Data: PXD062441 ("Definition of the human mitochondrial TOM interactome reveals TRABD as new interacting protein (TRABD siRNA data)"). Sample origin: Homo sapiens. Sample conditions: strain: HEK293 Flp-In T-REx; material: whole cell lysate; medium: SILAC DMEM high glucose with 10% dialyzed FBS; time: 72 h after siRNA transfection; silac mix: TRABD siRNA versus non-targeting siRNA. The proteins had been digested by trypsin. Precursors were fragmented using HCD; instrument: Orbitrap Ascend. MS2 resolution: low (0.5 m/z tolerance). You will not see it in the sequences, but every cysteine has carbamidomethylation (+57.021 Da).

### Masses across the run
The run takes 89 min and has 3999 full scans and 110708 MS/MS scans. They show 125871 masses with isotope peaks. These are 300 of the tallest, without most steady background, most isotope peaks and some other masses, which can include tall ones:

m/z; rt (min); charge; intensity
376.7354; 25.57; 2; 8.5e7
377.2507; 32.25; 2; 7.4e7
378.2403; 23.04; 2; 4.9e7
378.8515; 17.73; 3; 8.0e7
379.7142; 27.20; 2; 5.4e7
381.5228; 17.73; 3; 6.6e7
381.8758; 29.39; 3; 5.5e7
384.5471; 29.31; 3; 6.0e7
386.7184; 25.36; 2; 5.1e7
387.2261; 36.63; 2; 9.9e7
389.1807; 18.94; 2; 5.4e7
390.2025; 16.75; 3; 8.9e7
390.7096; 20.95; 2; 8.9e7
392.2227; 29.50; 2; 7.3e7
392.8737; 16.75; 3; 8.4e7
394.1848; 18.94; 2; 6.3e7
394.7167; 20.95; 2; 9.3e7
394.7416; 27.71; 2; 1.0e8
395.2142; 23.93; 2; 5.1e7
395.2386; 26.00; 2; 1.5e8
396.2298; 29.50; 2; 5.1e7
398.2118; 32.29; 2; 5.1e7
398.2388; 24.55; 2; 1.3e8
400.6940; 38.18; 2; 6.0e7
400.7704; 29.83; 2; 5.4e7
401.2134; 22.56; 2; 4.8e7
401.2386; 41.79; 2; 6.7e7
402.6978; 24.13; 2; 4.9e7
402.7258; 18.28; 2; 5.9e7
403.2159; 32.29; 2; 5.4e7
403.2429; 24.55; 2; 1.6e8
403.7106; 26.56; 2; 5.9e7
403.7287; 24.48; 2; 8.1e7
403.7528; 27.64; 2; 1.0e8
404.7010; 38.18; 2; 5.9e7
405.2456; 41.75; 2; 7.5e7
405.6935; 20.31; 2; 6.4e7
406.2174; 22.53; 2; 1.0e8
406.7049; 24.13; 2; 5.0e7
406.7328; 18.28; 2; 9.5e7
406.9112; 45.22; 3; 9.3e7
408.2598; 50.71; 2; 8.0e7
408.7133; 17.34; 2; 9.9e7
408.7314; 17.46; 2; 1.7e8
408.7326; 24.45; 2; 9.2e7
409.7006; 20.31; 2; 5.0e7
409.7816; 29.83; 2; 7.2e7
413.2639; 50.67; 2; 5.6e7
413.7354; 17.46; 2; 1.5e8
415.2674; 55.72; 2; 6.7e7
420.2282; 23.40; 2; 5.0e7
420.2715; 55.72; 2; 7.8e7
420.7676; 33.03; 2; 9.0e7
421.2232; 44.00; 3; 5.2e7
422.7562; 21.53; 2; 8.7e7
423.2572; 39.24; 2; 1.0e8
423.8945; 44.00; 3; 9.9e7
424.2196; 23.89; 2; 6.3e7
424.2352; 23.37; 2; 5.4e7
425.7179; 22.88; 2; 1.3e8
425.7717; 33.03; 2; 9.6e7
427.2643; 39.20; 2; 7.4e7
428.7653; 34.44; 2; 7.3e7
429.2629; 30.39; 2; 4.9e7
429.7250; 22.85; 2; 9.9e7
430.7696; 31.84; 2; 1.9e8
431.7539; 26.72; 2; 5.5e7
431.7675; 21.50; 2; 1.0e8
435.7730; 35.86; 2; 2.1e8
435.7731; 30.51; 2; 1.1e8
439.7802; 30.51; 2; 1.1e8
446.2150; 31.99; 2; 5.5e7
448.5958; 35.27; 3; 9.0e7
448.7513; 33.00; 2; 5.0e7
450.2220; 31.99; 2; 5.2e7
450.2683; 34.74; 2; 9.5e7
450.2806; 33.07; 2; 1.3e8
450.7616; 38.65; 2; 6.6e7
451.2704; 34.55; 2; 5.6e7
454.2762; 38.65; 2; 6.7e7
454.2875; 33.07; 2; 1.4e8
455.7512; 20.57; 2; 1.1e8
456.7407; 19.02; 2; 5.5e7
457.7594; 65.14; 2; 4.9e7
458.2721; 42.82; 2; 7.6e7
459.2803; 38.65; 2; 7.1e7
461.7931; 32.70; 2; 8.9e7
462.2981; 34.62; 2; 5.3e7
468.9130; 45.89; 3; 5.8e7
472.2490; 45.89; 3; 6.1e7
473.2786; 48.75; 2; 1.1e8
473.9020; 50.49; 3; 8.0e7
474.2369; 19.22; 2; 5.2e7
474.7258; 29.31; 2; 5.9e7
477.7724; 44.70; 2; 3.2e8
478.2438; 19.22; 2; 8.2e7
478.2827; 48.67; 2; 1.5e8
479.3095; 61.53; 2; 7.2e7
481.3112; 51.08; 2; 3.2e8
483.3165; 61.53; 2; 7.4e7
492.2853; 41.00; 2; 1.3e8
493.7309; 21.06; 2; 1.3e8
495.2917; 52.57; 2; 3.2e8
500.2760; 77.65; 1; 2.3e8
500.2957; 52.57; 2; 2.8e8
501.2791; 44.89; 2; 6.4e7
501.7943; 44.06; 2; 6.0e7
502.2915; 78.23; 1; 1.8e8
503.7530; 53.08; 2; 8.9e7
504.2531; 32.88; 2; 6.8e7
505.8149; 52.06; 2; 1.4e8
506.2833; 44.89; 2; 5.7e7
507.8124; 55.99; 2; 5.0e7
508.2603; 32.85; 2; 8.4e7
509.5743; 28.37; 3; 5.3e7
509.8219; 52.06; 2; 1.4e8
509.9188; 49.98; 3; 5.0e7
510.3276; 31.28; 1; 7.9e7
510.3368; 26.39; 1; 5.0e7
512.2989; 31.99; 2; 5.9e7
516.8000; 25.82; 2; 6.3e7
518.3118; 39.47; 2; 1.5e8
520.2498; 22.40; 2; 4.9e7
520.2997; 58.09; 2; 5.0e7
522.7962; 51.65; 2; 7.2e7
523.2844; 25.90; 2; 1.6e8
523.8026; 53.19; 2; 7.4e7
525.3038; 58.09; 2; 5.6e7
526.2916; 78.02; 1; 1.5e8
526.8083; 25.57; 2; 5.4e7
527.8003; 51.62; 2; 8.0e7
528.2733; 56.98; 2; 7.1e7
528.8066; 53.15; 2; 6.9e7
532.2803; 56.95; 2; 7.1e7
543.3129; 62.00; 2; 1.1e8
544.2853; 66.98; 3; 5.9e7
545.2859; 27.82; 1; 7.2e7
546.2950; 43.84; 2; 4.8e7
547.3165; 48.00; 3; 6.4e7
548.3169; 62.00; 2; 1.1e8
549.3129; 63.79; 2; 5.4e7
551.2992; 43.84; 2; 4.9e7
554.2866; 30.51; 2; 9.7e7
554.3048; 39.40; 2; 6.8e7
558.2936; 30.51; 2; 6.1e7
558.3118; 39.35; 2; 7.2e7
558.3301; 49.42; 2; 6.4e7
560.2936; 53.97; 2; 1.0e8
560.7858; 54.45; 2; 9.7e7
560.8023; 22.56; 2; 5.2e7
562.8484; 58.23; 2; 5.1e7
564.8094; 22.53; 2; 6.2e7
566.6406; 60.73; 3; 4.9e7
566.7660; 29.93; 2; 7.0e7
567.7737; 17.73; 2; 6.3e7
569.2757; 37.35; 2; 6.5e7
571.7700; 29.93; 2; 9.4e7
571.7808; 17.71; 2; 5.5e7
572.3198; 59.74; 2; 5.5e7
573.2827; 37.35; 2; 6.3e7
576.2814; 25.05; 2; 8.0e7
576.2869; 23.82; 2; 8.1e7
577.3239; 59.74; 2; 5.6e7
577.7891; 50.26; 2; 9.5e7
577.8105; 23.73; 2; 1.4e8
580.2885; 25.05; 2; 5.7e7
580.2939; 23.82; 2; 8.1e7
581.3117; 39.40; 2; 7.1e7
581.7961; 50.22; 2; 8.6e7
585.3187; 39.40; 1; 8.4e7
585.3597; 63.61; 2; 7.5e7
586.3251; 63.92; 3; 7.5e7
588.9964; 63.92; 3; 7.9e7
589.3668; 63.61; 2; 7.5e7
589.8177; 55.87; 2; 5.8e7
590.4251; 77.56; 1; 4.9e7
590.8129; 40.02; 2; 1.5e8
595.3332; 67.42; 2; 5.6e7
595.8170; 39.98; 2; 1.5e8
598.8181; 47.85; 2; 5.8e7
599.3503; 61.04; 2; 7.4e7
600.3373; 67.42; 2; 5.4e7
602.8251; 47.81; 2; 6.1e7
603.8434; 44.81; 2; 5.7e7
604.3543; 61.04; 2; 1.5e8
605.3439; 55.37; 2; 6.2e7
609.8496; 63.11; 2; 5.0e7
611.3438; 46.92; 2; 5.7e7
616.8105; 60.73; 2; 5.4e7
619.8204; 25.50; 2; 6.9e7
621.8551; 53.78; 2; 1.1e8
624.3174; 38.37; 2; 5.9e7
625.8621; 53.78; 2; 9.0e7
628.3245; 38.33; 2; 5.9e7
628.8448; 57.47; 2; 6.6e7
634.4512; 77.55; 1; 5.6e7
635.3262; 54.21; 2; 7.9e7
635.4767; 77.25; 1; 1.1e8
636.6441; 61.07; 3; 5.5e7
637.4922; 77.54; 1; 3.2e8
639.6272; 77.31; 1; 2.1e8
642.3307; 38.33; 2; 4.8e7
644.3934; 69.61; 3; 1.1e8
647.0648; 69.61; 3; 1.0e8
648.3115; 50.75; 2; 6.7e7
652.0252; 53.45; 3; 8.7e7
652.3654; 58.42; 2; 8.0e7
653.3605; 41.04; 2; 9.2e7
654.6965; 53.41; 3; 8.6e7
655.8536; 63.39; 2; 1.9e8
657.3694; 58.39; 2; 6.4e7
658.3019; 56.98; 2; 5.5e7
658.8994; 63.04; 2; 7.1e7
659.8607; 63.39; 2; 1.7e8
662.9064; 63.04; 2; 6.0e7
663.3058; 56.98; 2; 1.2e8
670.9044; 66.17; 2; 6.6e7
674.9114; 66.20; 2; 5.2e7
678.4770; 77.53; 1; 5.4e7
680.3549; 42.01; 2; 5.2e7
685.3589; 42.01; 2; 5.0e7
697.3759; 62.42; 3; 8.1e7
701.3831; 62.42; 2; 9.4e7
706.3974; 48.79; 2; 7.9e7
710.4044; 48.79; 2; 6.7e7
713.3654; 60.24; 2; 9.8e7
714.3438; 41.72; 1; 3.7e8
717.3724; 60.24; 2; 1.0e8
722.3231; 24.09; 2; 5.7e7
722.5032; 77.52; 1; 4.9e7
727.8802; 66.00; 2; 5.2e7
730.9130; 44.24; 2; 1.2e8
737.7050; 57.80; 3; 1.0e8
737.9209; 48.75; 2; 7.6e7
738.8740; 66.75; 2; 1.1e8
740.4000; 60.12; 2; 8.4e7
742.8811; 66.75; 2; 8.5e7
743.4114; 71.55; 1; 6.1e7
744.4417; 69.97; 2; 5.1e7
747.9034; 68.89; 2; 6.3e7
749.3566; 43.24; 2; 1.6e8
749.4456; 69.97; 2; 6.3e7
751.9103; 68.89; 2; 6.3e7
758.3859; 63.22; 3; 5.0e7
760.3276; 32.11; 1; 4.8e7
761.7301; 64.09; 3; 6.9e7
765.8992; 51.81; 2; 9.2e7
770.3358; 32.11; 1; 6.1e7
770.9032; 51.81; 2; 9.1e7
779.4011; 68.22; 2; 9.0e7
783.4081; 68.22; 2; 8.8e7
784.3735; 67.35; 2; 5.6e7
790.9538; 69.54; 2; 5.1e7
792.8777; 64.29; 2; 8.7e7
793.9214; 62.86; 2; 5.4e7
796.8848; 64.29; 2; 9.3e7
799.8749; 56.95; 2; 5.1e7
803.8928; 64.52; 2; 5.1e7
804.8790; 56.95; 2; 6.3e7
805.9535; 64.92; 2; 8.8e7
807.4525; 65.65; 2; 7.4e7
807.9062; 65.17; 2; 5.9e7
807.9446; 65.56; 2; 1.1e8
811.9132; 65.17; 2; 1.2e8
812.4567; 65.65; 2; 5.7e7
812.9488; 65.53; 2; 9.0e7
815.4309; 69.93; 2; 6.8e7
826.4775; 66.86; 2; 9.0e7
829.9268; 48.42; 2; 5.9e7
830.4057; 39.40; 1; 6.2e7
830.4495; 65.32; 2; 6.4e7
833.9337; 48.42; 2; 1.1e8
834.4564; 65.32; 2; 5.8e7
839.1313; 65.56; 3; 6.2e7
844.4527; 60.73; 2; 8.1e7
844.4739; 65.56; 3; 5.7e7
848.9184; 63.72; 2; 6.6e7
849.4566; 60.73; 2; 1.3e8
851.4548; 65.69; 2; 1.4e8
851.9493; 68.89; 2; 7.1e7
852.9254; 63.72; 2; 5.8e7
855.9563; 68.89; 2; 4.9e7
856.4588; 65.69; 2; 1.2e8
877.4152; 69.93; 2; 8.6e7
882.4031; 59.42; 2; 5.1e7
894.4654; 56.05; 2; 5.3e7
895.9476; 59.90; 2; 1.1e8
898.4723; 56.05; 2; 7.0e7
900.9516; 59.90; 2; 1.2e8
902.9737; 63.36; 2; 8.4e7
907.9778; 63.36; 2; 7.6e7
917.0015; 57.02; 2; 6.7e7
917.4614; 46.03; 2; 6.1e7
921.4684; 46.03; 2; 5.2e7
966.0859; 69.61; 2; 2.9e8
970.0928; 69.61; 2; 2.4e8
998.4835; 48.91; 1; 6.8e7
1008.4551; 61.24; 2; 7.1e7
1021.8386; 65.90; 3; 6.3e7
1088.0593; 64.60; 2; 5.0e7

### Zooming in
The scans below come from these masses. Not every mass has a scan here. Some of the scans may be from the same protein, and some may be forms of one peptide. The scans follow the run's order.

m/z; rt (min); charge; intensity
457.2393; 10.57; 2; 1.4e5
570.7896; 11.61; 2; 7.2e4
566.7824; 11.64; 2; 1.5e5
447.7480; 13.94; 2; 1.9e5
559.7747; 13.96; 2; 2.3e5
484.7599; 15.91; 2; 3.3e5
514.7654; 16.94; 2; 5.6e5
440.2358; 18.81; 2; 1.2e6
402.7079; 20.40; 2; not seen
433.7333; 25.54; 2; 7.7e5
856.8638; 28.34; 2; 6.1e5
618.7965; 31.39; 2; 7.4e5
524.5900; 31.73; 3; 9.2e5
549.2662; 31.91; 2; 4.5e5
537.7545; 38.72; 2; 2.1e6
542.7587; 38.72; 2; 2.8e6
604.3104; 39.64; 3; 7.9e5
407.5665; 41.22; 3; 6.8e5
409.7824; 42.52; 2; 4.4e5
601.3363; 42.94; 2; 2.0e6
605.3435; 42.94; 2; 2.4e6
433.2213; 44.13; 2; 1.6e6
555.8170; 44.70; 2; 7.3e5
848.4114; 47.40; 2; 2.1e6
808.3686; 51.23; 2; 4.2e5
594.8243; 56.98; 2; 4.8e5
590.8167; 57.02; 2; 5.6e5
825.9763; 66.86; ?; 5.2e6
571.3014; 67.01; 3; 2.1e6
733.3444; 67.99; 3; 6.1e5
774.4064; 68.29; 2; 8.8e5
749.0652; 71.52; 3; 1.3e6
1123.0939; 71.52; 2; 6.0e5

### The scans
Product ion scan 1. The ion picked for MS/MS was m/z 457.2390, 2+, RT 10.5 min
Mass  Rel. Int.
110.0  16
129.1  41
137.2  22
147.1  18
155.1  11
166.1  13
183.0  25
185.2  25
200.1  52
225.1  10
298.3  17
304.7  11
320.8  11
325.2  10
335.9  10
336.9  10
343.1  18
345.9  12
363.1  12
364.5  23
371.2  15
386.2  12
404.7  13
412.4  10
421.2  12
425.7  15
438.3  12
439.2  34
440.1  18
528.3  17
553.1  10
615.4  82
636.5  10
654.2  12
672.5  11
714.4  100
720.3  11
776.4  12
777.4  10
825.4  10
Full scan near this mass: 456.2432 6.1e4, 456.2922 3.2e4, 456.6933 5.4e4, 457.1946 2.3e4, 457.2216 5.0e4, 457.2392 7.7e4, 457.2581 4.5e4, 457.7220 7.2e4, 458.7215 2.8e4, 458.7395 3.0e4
Likeliest peptide: AQVSGQSAR(+10), firm, 99%
Protein: Glycine--tRNA ligase (GARS1, P41250)
Ions assigned: 714.4 (y7), 615.4 (y6), 200.1 (b2), 183.0 (b2-NH3), 185.2 (y1), 343.1 (y3), 528.3 (y5), 386.2 (b4), 825.4 (y8-NH3), 325.2 (y3-H2O)

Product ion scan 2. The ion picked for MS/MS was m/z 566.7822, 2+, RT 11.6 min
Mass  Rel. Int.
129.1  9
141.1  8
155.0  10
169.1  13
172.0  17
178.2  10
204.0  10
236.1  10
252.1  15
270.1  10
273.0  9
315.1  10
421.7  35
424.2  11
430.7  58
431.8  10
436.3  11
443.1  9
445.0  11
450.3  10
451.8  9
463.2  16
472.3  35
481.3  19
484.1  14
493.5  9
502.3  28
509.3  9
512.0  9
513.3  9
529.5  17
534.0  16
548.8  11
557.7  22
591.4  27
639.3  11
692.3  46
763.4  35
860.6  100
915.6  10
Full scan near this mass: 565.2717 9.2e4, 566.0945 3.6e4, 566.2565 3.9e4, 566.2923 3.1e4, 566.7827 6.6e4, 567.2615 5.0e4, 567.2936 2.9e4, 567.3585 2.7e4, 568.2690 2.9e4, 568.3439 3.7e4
Likeliest peptide: GNTPATGTTQGK, firm, 99%
Protein: Ribosome-binding protein 1 (RRBP1, Q9P2E9)
Ions assigned: 860.6 (y9), 430.7 (y9++), 692.3 (y7), 472.3 (y10-H2O++), 763.4 (y8), 421.7 (y9-H2O++), 591.4 (y6), 557.7 (p-H2O++), 481.3 (y10++), 172.0 (b2), 424.2 (b5-NH3), 155.0 (b2-NH3), 204.0 (y2), 315.1 (y3-NH3), 273.0 (b3), 129.1 (y1-H2O)

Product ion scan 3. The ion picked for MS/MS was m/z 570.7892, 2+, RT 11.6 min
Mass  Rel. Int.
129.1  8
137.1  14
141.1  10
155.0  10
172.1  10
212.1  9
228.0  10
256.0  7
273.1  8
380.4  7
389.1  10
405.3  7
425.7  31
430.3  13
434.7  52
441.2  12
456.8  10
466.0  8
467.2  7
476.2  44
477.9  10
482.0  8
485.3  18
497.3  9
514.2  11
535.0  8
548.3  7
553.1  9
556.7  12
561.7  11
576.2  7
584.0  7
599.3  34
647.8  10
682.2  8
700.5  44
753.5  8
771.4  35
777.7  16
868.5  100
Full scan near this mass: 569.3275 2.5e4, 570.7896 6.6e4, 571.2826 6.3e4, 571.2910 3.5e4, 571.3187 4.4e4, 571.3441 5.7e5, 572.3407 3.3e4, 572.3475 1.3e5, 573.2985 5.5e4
Compared with scan 2, this peptide measures about 8.01 Da heavier. The peaks in common include that scan's b2 and b3. Shifted by that mass, divided by the ion's charge: that scan's y2 to 212.1, y7 to 700.5, y8 to 771.4, y9 to 868.5, y9++ to 434.7.
Likeliest peptide: GNTPATGTTQGK(+8), firm, 99%
Protein: Ribosome-binding protein 1 (RRBP1, Q9P2E9)
Ions assigned: 868.5 (y9), 434.7 (y9++), 700.5 (y7), 771.4 (y8), 599.3 (y6 or b7), 485.3 (y10++), 137.1 (y1-H2O), 441.2 (b5 or y4), 561.7 (p-H2O++), 155.0 (b2-NH3), 172.1 (b2), 212.1 (y2), 753.5 (y8-H2O), 273.1 (b3), 256.0 (b3-NH3)

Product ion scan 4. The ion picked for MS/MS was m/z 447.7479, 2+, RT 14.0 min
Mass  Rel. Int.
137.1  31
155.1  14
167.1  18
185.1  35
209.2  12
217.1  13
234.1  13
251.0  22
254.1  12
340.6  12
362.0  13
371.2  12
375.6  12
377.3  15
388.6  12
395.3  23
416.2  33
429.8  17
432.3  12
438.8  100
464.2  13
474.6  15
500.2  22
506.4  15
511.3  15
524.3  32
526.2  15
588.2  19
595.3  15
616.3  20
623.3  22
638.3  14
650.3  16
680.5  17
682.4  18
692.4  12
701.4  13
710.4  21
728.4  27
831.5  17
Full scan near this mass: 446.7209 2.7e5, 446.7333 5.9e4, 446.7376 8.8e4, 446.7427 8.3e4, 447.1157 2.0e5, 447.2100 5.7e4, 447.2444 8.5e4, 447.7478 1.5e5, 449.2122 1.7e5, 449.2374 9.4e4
Likeliest peptide: R(+10)LDEVSR(+10), firm, 99%
Protein: Ribosome-binding protein 1 (RRBP1, Q9P2E9)
Ions assigned: 438.8 (p-H2O++), 185.1 (y1), 524.3 (b4), 728.4 (y6), 395.3 (b3), 500.2 (y4), 623.3 (b5), 710.4 (b6), 167.1 (y1-H2O), 682.4 (a6), 595.3 (a5), 377.3 (b3-H2O), 506.4 (b4-H2O), 371.2 (y3), 692.4 (b6-H2O)

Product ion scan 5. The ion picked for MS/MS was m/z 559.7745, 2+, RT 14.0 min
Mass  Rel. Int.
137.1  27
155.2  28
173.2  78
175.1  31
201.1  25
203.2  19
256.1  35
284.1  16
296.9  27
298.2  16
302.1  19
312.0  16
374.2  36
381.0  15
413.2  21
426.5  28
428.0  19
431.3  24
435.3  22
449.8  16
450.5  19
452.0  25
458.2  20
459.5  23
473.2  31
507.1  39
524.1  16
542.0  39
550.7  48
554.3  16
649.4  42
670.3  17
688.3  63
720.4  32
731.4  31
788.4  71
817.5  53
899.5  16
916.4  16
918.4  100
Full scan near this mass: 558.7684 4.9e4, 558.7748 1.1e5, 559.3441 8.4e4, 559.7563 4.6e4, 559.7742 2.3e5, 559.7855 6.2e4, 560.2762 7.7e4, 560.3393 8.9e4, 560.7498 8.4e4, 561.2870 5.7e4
Likeliest peptide: SLTEEQQQR, firm, 99%
Protein: TIMELESS-interacting protein (TIPIN, Q9BVW5)
Ions assigned: 918.4 (y7), 173.2 (a2), 688.3 (y5), 817.5 (y6), 550.7 (p-H2O++), 175.1 (y1), 201.1 (b2), 431.3 (y3), 413.2 (b4-H2O or y3-H2O), 302.1 (b3), 670.3 (b6-H2O or y5-H2O), 916.4 (a8), 284.1 (b3-H2O)

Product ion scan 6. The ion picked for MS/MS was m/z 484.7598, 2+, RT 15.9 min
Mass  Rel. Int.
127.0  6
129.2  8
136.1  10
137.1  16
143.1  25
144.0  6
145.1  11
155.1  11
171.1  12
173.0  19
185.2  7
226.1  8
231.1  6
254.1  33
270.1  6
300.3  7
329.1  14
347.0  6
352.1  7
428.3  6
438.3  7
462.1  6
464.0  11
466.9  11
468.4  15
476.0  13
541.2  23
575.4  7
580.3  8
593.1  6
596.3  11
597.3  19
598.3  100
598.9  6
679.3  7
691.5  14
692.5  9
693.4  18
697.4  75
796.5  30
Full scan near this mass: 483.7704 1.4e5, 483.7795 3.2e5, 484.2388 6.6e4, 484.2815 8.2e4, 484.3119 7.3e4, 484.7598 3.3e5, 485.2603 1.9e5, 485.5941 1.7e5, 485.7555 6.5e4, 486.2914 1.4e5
Likeliest peptide: ATVVGPDSSK(+8), firm, 99%
Protein: Protein RRP5 homolog (PDCD11, Q14690)
Ions assigned: 598.3 (y6), 697.4 (y7), 254.1 (b3-H2O), 796.5 (y8), 541.2 (y5), 173.0 (b2), 137.1 (y1-H2O), 329.1 (y3), 476.0 (p-H2O++), 155.1 (y1 or b2-H2O), 145.1 (a2), 580.3 (y6-H2O), 679.3 (y7-H2O), 428.3 (b5)

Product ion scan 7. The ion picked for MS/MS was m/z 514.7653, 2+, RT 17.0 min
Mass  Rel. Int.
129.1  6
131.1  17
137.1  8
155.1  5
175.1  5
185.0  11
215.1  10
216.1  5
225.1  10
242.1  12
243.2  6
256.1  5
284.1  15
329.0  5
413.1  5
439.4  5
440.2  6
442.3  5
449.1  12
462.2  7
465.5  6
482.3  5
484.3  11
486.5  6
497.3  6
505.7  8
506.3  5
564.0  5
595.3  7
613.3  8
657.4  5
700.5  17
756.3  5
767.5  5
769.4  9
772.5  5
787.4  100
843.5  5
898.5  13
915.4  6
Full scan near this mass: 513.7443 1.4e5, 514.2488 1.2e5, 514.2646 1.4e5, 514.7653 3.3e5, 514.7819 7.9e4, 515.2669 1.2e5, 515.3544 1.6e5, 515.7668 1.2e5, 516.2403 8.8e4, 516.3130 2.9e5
Likeliest peptide: LQSSEAEVR(+10), firm, 99%
Protein: Ribosome-binding protein 1 (RRBP1, Q9P2E9)
Ions assigned: 787.4 (y7), 700.5 (y6), 284.1 (y2), 242.1 (b2), 484.3 (y4), 185.0 (y1), 225.1 (b2-NH3), 769.4 (y7-H2O), 613.3 (y5), 595.3 (y5-H2O), 915.4 (y8), 413.1 (y3)

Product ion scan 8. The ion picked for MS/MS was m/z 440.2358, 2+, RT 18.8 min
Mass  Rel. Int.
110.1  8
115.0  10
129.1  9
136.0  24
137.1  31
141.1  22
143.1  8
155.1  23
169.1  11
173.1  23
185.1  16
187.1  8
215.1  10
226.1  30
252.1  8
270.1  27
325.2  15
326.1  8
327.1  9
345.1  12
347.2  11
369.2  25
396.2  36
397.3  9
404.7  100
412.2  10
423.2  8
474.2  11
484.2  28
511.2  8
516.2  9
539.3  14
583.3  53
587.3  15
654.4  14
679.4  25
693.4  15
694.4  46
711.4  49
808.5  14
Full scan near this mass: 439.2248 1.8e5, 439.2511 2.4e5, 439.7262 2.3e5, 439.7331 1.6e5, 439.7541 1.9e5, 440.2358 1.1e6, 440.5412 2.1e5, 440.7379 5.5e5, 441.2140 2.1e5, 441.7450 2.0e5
Likeliest peptide: APQVDVDK(+8), firm, 99%
Protein: Glycine--tRNA ligase (GARS1, P41250)
Ions assigned: 404.7 (y7++), 583.3 (y5), 711.4 (y6), 396.2 (b4), 137.1 (y1-H2O), 484.2 (y4), 270.1 (y2), 369.2 (y3), 155.1 (y1), 141.1 (a2), 693.4 (y6-H2O), 808.5 (y7), 169.1 (b2), 397.3 (b4 M+1), 252.1 (y2-H2O), 511.2 (b5)

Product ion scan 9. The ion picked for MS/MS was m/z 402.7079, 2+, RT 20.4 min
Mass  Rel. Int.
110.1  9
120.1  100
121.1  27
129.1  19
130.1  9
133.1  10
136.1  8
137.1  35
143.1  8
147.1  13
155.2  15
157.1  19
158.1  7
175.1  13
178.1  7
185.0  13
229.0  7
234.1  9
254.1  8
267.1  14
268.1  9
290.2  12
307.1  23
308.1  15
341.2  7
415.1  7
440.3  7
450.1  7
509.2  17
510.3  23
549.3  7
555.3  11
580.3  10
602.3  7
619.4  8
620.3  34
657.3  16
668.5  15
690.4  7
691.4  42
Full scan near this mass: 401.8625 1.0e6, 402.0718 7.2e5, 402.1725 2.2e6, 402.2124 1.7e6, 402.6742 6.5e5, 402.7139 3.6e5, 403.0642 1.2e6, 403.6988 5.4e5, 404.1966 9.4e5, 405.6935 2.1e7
Likeliest peptide: LAGDTEAK, speculative, 30%; or (ac)-AASADLSK, speculative, 25%; or other, tentative, 45%
The fragments do not clearly separate these candidates.
Ions assigned for the first candidate: 691.4 (y7), 620.3 (y6), 157.1 (a2), 129.1 (y1-H2O), 147.1 (y1), 185.0 (b2), 440.3 (b5-H2O), 602.3 (y6-H2O)

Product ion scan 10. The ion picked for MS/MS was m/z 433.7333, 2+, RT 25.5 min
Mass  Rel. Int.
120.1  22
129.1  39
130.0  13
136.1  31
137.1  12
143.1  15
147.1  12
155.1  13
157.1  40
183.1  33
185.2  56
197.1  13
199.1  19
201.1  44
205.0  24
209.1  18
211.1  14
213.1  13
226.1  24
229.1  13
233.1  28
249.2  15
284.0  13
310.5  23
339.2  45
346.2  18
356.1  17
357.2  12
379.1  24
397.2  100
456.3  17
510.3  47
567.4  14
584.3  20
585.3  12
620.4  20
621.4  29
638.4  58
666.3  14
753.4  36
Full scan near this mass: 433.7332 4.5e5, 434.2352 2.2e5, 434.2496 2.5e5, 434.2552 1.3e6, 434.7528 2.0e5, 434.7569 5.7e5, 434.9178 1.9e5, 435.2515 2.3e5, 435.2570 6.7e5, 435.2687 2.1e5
Likeliest peptide: EVQLPDR(+10), firm, 99%
Protein: Insulin-degrading enzyme (IDE, P14735)
Ions assigned: 397.2 (y3), 638.4 (y5), 185.2 (y1), 510.3 (y4), 339.2 (b3-H2O), 201.1 (a2), 621.4 (y5-NH3), 379.1 (y3-H2O), 620.4 (y5-H2O), 211.1 (b2-H2O), 567.4 (b5), 229.1 (b2)

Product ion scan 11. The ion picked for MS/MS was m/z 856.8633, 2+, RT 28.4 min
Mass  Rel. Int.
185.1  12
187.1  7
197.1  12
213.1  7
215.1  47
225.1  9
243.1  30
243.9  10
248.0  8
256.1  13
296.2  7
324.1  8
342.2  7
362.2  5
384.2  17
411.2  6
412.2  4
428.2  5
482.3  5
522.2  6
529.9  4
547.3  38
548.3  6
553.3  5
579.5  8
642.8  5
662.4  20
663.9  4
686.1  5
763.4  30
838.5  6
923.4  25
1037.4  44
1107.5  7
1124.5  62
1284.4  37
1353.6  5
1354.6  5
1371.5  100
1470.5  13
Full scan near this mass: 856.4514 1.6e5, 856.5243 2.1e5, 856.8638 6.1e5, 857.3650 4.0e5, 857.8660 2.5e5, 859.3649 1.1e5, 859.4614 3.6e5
Likeliest peptide: ELVSCSNCTDYQAR(+10), firm, 99%
Protein: Serine--tRNA ligase, cytoplasmic (SARS1, P49591)
Ions assigned: 1371.5 (y11), 1124.5 (y9), 215.1 (a2), 1037.4 (y8), 547.3 (y4), 1284.4 (y10), 243.1 (b2), 763.4 (y6), 923.4 (y7), 662.4 (y5), 384.2 (y3), 256.1 (y2), 1470.5 (y12), 185.1 (y1), 225.1 (b2-H2O), 324.1 (b3-H2O), 342.2 (b3), 1107.5 (y9-NH3), 548.3 (y4 M+1), 411.2 (b4-H2O), 1353.6 (y11-H2O), 686.1 (y11++), 642.8 (y10++), 1354.6 (y11-H2O M+1)

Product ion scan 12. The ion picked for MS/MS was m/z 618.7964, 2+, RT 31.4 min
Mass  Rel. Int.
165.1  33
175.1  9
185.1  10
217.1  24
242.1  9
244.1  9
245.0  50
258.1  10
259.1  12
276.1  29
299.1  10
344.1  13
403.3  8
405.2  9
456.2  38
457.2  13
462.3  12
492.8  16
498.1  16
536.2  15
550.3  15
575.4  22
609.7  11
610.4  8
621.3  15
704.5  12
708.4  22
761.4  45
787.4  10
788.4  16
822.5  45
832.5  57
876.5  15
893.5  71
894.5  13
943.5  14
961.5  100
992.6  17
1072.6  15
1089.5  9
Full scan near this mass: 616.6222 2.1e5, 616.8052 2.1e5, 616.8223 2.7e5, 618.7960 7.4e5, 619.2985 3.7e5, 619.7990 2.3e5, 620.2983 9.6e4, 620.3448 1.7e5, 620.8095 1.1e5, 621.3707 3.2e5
Likeliest peptide: FQEAGELYNR(+10), firm, 99%
Protein: Protein RRP5 homolog (PDCD11, Q14690)
Ions assigned: 961.5 (y8), 832.5 (y7), 761.4 (y6), 276.1 (b2), 575.4 (y4), 1072.6 (y9-NH3), 943.5 (y8-H2O), 259.1 (b2-NH3), 704.5 (y5), 462.3 (y3), 609.7 (p-H2O++), 299.1 (y2), 185.1 (y1), 258.1 (b2-H2O), 405.2 (b3), 1089.5 (y9)

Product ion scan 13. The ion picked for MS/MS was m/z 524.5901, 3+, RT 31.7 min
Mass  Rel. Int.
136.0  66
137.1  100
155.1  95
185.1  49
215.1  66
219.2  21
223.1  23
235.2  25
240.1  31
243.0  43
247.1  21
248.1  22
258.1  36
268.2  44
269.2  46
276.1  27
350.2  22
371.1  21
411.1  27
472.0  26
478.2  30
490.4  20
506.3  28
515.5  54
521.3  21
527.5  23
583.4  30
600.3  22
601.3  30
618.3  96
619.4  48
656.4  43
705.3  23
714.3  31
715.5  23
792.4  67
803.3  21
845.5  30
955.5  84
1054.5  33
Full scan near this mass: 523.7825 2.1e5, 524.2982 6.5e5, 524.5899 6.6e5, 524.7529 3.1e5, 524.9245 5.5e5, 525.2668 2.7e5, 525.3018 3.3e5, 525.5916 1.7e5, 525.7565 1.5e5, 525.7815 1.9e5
Likeliest peptide: IEQFVYSSPHDNK(+8), firm, 99%
Protein: Serine--tRNA ligase, cytoplasmic (SARS1, P49591)
Ions assigned: 137.1 (y1-H2O), 618.3 (y5), 155.1 (y1), 955.5 (y8), 792.4 (y7), 136.0 (imm. Y), 215.1 (a2), 619.4 (y5 M+1), 269.2 (y2), 243.0 (b2), 1054.5 (y9), 478.2 (y8++ or b8++), 601.3 (y10++), 705.3 (y6), 527.5 (y9++), 600.3 (b5-NH3 or y5-H2O), 371.1 (b3), 521.3 (y4)

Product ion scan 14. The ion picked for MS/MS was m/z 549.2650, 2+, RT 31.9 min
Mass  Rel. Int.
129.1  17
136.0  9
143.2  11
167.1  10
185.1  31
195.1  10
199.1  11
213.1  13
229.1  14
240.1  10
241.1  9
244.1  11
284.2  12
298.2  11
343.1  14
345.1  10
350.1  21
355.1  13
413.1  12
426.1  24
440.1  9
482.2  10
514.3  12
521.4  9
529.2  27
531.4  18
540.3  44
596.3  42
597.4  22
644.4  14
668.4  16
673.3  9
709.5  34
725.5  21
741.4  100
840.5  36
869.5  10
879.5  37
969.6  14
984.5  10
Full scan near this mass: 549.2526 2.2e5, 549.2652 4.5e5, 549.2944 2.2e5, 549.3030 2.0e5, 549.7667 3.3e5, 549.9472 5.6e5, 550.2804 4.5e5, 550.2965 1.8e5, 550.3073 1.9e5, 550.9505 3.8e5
Likeliest peptide: LDQPDWTGR(+10), firm, 99%
Protein: Adaptin ear-binding coat-associated protein 1 (NECAP1, Q8NC96)
Ions assigned: 741.4 (y6), 540.3 (p-H2O++), 185.1 (y1), 529.2 (y4), 644.4 (y5), 229.1 (b2), 343.1 (y3), 984.5 (y8), 167.1 (y1-H2O), 869.5 (y7)

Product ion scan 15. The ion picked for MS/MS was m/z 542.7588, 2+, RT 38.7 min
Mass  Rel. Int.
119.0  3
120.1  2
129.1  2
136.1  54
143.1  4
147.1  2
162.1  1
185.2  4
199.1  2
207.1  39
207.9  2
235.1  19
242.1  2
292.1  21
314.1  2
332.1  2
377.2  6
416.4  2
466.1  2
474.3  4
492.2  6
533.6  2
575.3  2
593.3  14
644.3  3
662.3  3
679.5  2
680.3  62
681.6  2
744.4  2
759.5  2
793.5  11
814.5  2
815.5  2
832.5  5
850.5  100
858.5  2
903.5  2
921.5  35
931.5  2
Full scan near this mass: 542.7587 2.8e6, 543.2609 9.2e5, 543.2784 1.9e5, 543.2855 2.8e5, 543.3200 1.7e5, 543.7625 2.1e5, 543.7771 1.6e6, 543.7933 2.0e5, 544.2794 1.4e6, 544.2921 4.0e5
Likeliest peptide: YAGLSTCFR(+10), firm, 99%
Protein: Serine--tRNA ligase, cytoplasmic (SARS1, P49591)
Ions assigned: 850.5 (y7), 680.3 (y5), 207.1 (a2), 921.5 (y8), 292.1 (b3), 235.1 (b2), 593.3 (y4 or b6), 793.5 (y6), 377.2 (a4), 832.5 (y7-H2O), 185.2 (y1), 662.3 (y5-H2O), 332.1 (y2), 903.5 (y8-H2O)

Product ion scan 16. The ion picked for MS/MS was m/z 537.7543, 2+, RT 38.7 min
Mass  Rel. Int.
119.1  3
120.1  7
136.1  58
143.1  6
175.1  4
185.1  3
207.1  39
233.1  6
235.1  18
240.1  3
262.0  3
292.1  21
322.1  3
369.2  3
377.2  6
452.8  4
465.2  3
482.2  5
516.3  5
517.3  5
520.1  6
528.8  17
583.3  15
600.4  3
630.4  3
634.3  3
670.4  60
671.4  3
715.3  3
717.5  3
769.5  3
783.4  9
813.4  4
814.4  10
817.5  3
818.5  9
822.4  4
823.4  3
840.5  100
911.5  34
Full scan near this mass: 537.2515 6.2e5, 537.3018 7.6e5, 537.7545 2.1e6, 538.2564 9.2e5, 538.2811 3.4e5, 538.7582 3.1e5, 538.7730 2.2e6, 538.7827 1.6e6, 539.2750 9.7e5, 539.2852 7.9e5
Compared with scan 15, this peptide measures about 10.01 Da lighter. Shared peaks include scan 15's b2 and b3. Shifted by that mass: scan 15's y1 to 175.1, y5 to 670.4, y6 to 783.4, y7 to 840.5, y8 to 911.5.
Likeliest peptide: YAGLSTCFR, firm, 99%
Protein: Serine--tRNA ligase, cytoplasmic (SARS1, P49591)
Ions assigned: 840.5 (y7), 670.4 (y5), 207.1 (a2), 911.5 (y8), 292.1 (b3), 235.1 (b2), 528.8 (p-H2O++), 583.3 (y4), 783.4 (y6), 120.1 (imm. F), 482.2 (y3), 175.1 (y1), 822.4 (y7-H2O), 671.4 (y5 M+1), 465.2 (y3-NH3)

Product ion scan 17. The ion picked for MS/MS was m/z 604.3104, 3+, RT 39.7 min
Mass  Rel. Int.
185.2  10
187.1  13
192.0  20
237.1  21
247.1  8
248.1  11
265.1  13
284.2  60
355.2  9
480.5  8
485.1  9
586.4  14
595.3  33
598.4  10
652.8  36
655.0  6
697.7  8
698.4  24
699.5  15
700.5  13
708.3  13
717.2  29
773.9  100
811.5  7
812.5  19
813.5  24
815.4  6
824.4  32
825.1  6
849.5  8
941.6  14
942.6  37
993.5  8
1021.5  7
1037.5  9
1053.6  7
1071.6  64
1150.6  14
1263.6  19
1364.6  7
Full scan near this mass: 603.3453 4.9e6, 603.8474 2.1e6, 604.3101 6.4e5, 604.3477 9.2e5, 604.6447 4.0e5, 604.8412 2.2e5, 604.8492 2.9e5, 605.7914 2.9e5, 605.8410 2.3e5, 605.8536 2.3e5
Likeliest peptide: YTLETR(+10)PNQEGIDVR(+10), firm, 99%
Protein: Insulin-degrading enzyme (IDE, P14735)
Ions assigned: 773.9 (y13++), 284.2 (y2), 652.8 (y11++), 824.4 (y14++), 717.2 (y12++), 698.4 (y6), 237.1 (a2), 708.3 (y12-H2O++), 265.1 (b2), 185.2 (y1), 598.4 (p-H2O+++), 1037.5 (y9), 247.1 (b2-H2O), 697.7 (b12-H2O++), 815.4 (y14-H2O++)

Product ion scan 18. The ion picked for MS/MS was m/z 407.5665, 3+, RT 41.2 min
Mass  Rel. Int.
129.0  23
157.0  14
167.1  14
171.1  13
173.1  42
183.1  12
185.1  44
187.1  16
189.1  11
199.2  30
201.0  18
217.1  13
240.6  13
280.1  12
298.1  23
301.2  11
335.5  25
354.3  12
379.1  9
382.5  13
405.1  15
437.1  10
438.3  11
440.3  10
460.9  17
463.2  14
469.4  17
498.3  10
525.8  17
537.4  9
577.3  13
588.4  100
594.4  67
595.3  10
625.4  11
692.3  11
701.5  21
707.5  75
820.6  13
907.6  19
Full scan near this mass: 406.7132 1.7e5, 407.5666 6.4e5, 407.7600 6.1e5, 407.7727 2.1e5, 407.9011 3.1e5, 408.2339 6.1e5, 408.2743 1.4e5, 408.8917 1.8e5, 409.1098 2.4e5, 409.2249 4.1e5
Likeliest peptide: LDAQR(+10)LISER(+10), good, 85%; or other, speculative, 15%
Protein: TIMELESS-interacting protein (TIPIN, Q9BVW5)
Ions assigned: 707.5 (b6), 594.4 (b5), 185.1 (y1), 907.6 (b8), 820.6 (b7), 354.3 (b6++), 595.3 (b5 M+1)

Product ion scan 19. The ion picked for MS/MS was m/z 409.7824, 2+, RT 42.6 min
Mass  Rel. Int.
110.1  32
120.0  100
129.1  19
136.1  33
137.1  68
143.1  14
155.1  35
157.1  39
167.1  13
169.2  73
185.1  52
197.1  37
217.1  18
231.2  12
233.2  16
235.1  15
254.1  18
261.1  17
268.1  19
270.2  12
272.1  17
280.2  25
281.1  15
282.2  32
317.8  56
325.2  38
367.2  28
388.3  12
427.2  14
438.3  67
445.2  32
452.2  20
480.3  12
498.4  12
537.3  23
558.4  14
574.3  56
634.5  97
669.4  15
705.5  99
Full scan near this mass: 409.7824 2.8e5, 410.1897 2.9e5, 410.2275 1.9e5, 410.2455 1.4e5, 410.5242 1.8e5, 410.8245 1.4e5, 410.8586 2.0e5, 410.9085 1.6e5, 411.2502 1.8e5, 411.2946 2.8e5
Likeliest peptide: IAPVIGLK(+8), firm, 99%
Protein: Ribonuclease P protein subunit p38 (RPP38, P78345)
Ions assigned: 705.5 (y7), 634.5 (y6), 137.1 (y1-H2O), 438.3 (y4), 317.8 (y6++), 185.1 (b2), 157.1 (a2), 325.2 (y3), 155.1 (y1), 282.2 (b3), 537.3 (y5), 268.1 (y2), 254.1 (a3), 167.1 (b2-H2O)

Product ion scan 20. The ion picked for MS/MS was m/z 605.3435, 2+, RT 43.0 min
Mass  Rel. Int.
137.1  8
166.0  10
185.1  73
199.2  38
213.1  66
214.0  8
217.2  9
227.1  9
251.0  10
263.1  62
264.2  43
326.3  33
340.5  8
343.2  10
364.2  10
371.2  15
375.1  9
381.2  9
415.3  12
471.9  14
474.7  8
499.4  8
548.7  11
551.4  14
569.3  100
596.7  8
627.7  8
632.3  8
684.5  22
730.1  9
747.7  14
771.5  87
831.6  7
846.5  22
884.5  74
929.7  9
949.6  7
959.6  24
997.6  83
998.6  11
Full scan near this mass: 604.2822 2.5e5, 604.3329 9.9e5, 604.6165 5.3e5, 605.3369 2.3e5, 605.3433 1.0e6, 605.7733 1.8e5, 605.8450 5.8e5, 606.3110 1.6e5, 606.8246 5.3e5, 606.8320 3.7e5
Likeliest peptide: VLLISDPTTDK(+8), firm, 99%
Protein: Insulin-degrading enzyme (IDE, P14735)
Ions assigned: 569.3 (y5), 771.5 (y7), 997.6 (y9), 884.5 (y8), 185.1 (a2), 213.1 (b2), 326.3 (b3), 684.5 (y6), 371.2 (y3), 551.4 (y5-H2O), 998.6 (y9 M+1), 343.2 (y6++), 137.1 (y1-H2O), 499.4 (y9++)

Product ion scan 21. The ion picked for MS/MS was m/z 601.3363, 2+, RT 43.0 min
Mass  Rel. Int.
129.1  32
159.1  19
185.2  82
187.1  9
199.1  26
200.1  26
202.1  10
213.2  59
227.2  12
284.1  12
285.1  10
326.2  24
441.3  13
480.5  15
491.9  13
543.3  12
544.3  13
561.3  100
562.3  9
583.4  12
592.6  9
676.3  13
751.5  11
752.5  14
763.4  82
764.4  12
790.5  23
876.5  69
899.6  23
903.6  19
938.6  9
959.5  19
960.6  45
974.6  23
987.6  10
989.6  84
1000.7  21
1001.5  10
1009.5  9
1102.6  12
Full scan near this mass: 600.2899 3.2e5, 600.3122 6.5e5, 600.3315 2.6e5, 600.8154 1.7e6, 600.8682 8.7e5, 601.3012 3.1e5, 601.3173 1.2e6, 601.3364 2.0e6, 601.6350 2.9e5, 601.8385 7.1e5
Compared with scan 20, the neutral mass is about 8.01 Da lighter. Shared peaks include that scan's b2 and b3. Shifted by that mass: that scan's y5 to 561.3, y6 to 676.3, y7 to 763.4, y8 to 876.5, y9 to 989.6.
Likeliest peptide: VLLISDPTTDK, firm, 99%
Protein: Insulin-degrading enzyme (IDE, P14735)
Ions assigned: 561.3 (y5), 989.6 (y9), 763.4 (y7), 185.2 (a2), 876.5 (y8), 213.2 (b2), 129.1 (y1-H2O), 326.2 (b3), 544.3 (y5-NH3), 676.3 (y6), 1102.6 (y10), 764.4 (y7 M+1), 592.6 (p-H2O++), 562.3 (y5 M+1)

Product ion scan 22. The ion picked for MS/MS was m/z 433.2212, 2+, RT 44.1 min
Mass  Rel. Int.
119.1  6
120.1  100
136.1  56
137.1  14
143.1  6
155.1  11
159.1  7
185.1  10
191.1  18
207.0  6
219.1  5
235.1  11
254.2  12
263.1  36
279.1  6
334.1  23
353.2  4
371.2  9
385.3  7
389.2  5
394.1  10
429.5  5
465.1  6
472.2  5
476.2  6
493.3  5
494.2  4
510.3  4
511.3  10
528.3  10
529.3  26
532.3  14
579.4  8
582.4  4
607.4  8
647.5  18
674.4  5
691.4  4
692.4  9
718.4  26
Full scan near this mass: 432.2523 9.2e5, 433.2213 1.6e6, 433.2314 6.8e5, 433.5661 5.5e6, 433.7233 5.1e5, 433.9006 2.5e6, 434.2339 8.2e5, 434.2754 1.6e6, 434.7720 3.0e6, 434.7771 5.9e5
Likeliest peptide: FADFMVK(+8), firm, 99%
Protein: Glycine--tRNA ligase (GARS1, P41250)
Ions assigned: 718.4 (y6), 334.1 (b3), 647.5 (y5), 191.1 (a2), 532.3 (y4), 254.2 (y2), 155.1 (y1), 385.3 (y3), 219.1 (b2)

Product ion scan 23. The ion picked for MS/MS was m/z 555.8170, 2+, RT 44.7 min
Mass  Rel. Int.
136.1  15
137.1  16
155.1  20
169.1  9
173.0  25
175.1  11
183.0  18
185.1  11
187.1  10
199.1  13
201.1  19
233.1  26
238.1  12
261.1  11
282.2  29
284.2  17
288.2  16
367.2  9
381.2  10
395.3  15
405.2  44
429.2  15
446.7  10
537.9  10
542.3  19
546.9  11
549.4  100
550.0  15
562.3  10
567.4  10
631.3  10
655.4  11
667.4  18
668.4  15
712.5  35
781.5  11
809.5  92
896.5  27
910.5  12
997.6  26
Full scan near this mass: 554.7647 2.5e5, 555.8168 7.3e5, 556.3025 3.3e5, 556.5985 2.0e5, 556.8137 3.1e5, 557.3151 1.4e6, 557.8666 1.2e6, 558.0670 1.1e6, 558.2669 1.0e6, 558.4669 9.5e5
Likeliest peptide: EATPYPALIK(+8), firm, 99%
Protein: Insulin-degrading enzyme (IDE, P14735)
Ions assigned: 549.4 (y5), 809.5 (y7), 405.2 (y7++), 712.5 (y6), 173.0 (a2), 155.1 (y1), 201.1 (b2), 183.0 (b2-H2O), 284.2 (b3-H2O), 137.1 (y1-H2O), 136.1 (imm. Y), 910.5 (y8), 546.9 (p-H2O++), 631.3 (a6), 562.3 (b5), 381.2 (b4-H2O or y3)

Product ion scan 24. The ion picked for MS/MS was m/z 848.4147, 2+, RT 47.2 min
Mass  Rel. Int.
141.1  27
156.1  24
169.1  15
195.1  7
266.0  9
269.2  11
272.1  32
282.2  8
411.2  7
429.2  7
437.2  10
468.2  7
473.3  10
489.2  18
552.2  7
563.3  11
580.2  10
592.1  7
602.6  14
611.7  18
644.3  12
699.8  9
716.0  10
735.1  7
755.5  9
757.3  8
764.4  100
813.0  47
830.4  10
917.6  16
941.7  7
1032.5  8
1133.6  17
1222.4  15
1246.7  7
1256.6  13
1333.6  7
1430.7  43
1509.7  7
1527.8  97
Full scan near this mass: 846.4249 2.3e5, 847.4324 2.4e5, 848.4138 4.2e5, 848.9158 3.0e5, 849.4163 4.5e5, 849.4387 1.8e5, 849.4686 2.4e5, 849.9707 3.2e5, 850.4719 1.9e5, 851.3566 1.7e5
Likeliest peptide: APPPSLTDCIGTVDSR(+10), firm, 99%
Protein: Charged multivesicular body protein 5 (CHMP5, Q9NZZ3)
Ions assigned: 764.4 (y14++), 1527.8 (y14), 813.0 (y15++), 1430.7 (y13), 272.1 (y2), 141.1 (a2), 1133.6 (y10), 917.6 (y8), 169.1 (b2), 644.3 (y6), 563.3 (b6), 716.0 (y13++), 266.0 (b3), 755.5 (y14-H2O++), 757.3 (y7), 1032.5 (y9), 468.2 (y4-H2O), 1509.7 (y14-H2O), 1333.6 (y12), 1246.7 (y11)

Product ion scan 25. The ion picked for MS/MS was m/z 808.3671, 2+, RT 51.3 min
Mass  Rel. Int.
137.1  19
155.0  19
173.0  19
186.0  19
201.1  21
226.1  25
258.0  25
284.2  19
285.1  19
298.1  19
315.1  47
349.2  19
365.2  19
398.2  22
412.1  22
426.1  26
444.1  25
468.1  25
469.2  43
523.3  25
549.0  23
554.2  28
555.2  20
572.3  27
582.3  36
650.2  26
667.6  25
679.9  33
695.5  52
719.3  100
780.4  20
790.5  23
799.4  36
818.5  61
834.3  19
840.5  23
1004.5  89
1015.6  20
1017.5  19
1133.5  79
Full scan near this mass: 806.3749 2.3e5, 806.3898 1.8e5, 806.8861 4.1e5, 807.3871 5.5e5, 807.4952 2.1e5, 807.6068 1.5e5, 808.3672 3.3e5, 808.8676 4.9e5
Likeliest peptide: AEGPQEWVFQECK(+8), firm, 99%
Protein: Insulin-degrading enzyme (IDE, P14735)
Ions assigned: 719.3 (y5), 1004.5 (y7), 1133.5 (y8), 818.5 (y6), 315.1 (y2), 799.4 (p-H2O++), 679.9 (y10++), 554.2 (y4-H2O), 572.3 (y4), 426.1 (y3-H2O), 444.1 (y3), 258.0 (b3), 201.1 (b2), 780.4 (b7-H2O), 155.0 (y1), 173.0 (a2), 137.1 (y1-H2O), 298.1 (y2-NH3)

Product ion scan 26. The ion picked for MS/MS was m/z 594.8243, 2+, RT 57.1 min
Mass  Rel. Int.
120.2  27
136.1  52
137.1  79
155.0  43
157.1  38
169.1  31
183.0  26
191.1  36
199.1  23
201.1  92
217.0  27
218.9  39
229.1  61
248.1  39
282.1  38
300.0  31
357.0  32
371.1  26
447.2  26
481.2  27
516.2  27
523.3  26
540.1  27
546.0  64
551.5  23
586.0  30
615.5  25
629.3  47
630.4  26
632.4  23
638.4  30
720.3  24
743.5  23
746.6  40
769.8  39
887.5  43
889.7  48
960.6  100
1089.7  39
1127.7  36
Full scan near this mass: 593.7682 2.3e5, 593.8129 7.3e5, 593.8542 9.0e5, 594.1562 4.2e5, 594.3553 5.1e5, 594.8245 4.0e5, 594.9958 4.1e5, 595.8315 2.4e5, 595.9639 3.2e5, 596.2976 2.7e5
Likeliest peptide: VEAFLITMEK(+8), firm, 99%
Protein: Insulin-degrading enzyme (IDE, P14735)
Ions assigned: 960.6 (y8), 201.1 (a2), 137.1 (y1-H2O), 229.1 (b2), 889.7 (y7), 629.3 (y5), 155.0 (y1), 887.5 (b8-H2O), 1089.7 (y9), 282.1 (b3-H2O), 300.0 (b3), 586.0 (p-H2O++), 120.2 (imm. F), 481.2 (y8++), 516.2 (y4), 447.2 (b4)

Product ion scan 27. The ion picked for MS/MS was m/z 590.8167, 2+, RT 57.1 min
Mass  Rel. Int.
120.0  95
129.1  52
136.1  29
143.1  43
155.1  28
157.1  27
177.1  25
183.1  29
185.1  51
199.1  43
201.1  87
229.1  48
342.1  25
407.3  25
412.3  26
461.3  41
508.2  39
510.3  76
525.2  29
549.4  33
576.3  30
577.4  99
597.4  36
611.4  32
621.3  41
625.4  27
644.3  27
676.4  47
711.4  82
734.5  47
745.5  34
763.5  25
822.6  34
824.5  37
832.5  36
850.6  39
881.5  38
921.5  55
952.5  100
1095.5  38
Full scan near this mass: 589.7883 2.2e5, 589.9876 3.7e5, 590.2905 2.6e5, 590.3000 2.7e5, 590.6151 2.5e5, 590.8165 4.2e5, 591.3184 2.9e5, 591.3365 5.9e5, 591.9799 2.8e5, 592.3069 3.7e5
Relative to scan 26, this peptide measures about 8.02 Da lighter. Recurring here: that scan's b2. Moved by the same mass: that scan's y4 to 508.2, y5 to 621.3, y7 to 881.5, y8 to 952.5.
Likeliest peptide: VEAFLITMEK, firm, 99%
Protein: Insulin-degrading enzyme (IDE, P14735)
Ions assigned: 952.5 (y8), 120.0 (imm. F), 201.1 (a2), 129.1 (y1-H2O), 229.1 (b2), 734.5 (y6), 621.3 (y5), 508.2 (y4), 881.5 (y7), 407.3 (y3)

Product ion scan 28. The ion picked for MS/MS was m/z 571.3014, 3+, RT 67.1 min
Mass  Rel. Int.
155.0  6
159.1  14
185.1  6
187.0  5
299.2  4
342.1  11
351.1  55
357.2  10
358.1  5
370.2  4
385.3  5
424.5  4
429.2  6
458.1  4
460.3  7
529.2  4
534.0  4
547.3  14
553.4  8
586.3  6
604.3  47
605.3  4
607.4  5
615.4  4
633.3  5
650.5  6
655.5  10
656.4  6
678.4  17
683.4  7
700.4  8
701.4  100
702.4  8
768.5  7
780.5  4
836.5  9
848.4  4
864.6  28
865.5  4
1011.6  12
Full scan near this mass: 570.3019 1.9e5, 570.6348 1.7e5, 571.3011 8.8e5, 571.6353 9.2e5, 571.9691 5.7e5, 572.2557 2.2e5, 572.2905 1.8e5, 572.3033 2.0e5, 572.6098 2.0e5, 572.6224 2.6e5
Likeliest peptide: K(+8)LDLEAWFPGSGAFR(+10), firm, 99%
Protein: Serine--tRNA ligase, cytoplasmic (SARS1, P49591)
Ions assigned: 701.4 (y7), 351.1 (y7++), 604.3 (y6), 864.6 (b7), 678.4 (b6), 547.3 (y5), 159.1 (imm. W), 1011.6 (b8), 342.1 (y7-H2O++), 655.5 (b12++), 836.5 (a7), 553.4 (y10++), 702.4 (y7 M+1), 460.3 (y4), 683.4 (y7-H2O), 185.1 (y1), 586.3 (y6-H2O), 607.4 (b5), 385.3 (y3-H2O), 529.2 (y5-H2O), 848.4 (y8), 865.5 (b7 M+1), 605.3 (y6 M+1)

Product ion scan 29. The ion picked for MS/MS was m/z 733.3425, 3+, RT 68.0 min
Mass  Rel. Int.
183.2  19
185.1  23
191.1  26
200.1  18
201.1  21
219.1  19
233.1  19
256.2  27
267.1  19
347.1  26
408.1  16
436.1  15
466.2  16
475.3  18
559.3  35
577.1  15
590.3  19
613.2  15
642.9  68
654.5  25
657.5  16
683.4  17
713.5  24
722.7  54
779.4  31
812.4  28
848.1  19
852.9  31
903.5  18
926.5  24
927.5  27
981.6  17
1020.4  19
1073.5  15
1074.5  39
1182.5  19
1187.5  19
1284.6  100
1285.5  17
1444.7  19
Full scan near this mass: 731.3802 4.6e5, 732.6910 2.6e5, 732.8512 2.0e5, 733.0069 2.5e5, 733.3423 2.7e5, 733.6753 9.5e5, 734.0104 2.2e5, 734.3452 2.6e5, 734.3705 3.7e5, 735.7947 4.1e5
Likeliest peptide: FAQFFLCPLFDESCK(+8)DR(+10), firm, 99%
Protein: Insulin-degrading enzyme (IDE, P14735)
Ions assigned: 1284.6 (y10), 642.9 (y10++), 722.7 (y11++), 1074.5 (y8), 852.9 (y13++), 779.4 (y12++), 812.4 (y6), 927.5 (y7), 191.1 (a2), 347.1 (b3), 926.5 (y14++), 185.1 (y1), 201.1 (b2-H2O), 1187.5 (y9), 1444.7 (y11), 219.1 (b2), 1285.5 (y10 M+1), 683.4 (y5), 981.6 (y15-H2O++), 436.1 (y3)

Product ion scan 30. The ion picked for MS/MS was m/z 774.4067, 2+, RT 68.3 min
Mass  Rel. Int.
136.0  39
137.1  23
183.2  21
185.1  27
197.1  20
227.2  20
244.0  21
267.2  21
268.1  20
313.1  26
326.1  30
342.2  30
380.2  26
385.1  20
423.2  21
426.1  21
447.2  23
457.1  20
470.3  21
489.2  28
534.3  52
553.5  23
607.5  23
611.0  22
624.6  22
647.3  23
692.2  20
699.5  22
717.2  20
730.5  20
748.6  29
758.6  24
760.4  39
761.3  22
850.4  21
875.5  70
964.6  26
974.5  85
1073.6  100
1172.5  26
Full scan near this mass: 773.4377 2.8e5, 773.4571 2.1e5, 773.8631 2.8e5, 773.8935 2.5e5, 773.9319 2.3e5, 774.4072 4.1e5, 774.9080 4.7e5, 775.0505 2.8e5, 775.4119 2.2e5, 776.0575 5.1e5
Likeliest peptide: GSSGSVVVDLLYWR(+10), firm, 99%
Protein: a variant or close relative of Reticulon-4 (RTN4, Q9NQC3)
Ions assigned: 1073.6 (y8), 974.5 (y7), 875.5 (y6), 534.3 (y3), 136.0 (imm. Y), 760.4 (y5), 185.1 (y1), 1172.5 (y9), 447.2 (a6), 647.3 (y4), 761.3 (y5 M+1), 457.1 (b6-H2O)

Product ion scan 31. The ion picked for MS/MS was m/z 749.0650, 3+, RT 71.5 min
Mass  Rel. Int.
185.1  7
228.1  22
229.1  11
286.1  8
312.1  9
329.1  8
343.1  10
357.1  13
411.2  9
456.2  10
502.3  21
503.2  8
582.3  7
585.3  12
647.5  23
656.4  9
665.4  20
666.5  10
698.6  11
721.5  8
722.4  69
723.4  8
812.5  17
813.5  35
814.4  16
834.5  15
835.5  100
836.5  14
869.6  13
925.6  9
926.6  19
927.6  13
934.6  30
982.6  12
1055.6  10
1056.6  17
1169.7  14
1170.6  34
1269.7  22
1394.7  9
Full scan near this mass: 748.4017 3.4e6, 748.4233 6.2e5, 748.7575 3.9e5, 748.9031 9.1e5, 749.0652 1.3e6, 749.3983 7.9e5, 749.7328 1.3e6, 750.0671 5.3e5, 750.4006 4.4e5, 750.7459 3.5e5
Likeliest peptide: LGDAVEQGVINNTVLGYFIGR(+10), firm, 99%
Protein: Glycine--tRNA ligase (GARS1, P41250)
Ions assigned: 835.5 (y7), 722.4 (y6), 934.6 (y8), 647.5 (b13-H2O++ or y5-H2O), 502.3 (y4), 665.4 (y5), 836.5 (y7 M+1), 869.6 (b9), 357.1 (b4), 585.3 (b6), 982.6 (b10), 456.2 (b5), 666.5 (y5 M+1), 656.4 (b13++), 503.2 (y4 M+1), 723.4 (y6 M+1), 286.1 (b3), 329.1 (a4), 185.1 (y1)

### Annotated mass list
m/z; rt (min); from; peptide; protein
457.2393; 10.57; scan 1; AQVSGQSAR(+10); GARS1
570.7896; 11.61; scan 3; GNTPATGTTQGK(+8); RRBP1
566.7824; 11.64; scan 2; GNTPATGTTQGK; RRBP1
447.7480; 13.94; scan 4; R(+10)LDEVSR(+10); RRBP1
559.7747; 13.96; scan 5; SLTEEQQQR; TIPIN
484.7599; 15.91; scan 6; ATVVGPDSSK(+8); PDCD11
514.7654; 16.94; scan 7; LQSSEAEVR(+10); RRBP1
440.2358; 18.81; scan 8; APQVDVDK(+8); GARS1
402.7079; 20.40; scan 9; LAGDTEAK (only a guess); -
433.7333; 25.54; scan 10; EVQLPDR(+10); IDE
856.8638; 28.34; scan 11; ELVSCSNCTDYQAR(+10); SARS1
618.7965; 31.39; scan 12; FQEAGELYNR(+10); PDCD11
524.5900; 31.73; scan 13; IEQFVYSSPHDNK(+8); SARS1
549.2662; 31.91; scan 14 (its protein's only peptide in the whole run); LDQPDWTGR(+10); NECAP1 (rests on one peptide)
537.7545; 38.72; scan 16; YAGLSTCFR; SARS1
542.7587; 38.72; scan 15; YAGLSTCFR(+10); SARS1
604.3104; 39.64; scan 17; YTLETR(+10)PNQEGIDVR(+10); IDE
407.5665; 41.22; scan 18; LDAQR(+10)LISER(+10); TIPIN
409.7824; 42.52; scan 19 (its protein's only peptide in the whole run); IAPVIGLK(+8); RPP38 (rests on one peptide)
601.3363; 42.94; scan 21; VLLISDPTTDK; IDE
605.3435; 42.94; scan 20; VLLISDPTTDK(+8); IDE
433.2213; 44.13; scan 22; FADFMVK(+8); GARS1
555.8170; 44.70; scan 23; EATPYPALIK(+8); IDE
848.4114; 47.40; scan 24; APPPSLTDCIGTVDSR(+10); CHMP5
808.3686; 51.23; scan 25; AEGPQEWVFQECK(+8); IDE
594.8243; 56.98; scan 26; VEAFLITMEK(+8); IDE
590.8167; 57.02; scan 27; VEAFLITMEK; IDE
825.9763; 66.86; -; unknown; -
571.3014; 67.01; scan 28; K(+8)LDLEAWFPGSGAFR(+10); SARS1
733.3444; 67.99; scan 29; FAQFFLCPLFDESCK(+8)DR(+10); IDE
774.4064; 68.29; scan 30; GSSGSVVVDLLYWR(+10); a variant or close relative of RTN4
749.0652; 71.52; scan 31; LGDAVEQGVINNTVLGYFIGR(+10); GARS1
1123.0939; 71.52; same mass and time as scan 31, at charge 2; LGDAVEQGVINNTVLGYFIGR(+10); GARS1

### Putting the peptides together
- Scans 1, 8, 22 and 31: 4 peptides of Glycine--tRNA ligase (GARS1, P41250). These scans cover residues 86-93, 198-204, 380-388 and 392-412 of its 739 residues.
- Scans 2, 3, 4 and 7: 3 peptides of Ribosome-binding protein 1 (RRBP1, Q9P2E9). These scans cover residues 189-200, 883-889 and 922-930 of its 1410 residues.
- Scans 5 and 18: 2 peptides of TIMELESS-interacting protein (TIPIN, Q9BVW5). These scans cover residues 67-76 and 194-202 of its 301 residues.
- Scans 6 and 12: 2 peptides of Protein RRP5 homolog (PDCD11, Q14690). These scans cover residues 1205-1214 and 1707-1716 of its 1871 residues.
- Scans 10, 17, 20, 21, 23, 25, 26, 27 and 29: 7 peptides of Insulin-degrading enzyme (IDE, P14735). These scans cover residues 75-85, 165-181, 224-238, 403-415, 543-552, 768-774 and 863-872 of its 1019 residues.
- Scans 11, 13, 15, 16 and 28: 4 peptides of Serine--tRNA ligase, cytoplasmic (SARS1, P49591). These scans cover residues 294-302, 324-336 and 376-404 of its 514 residues.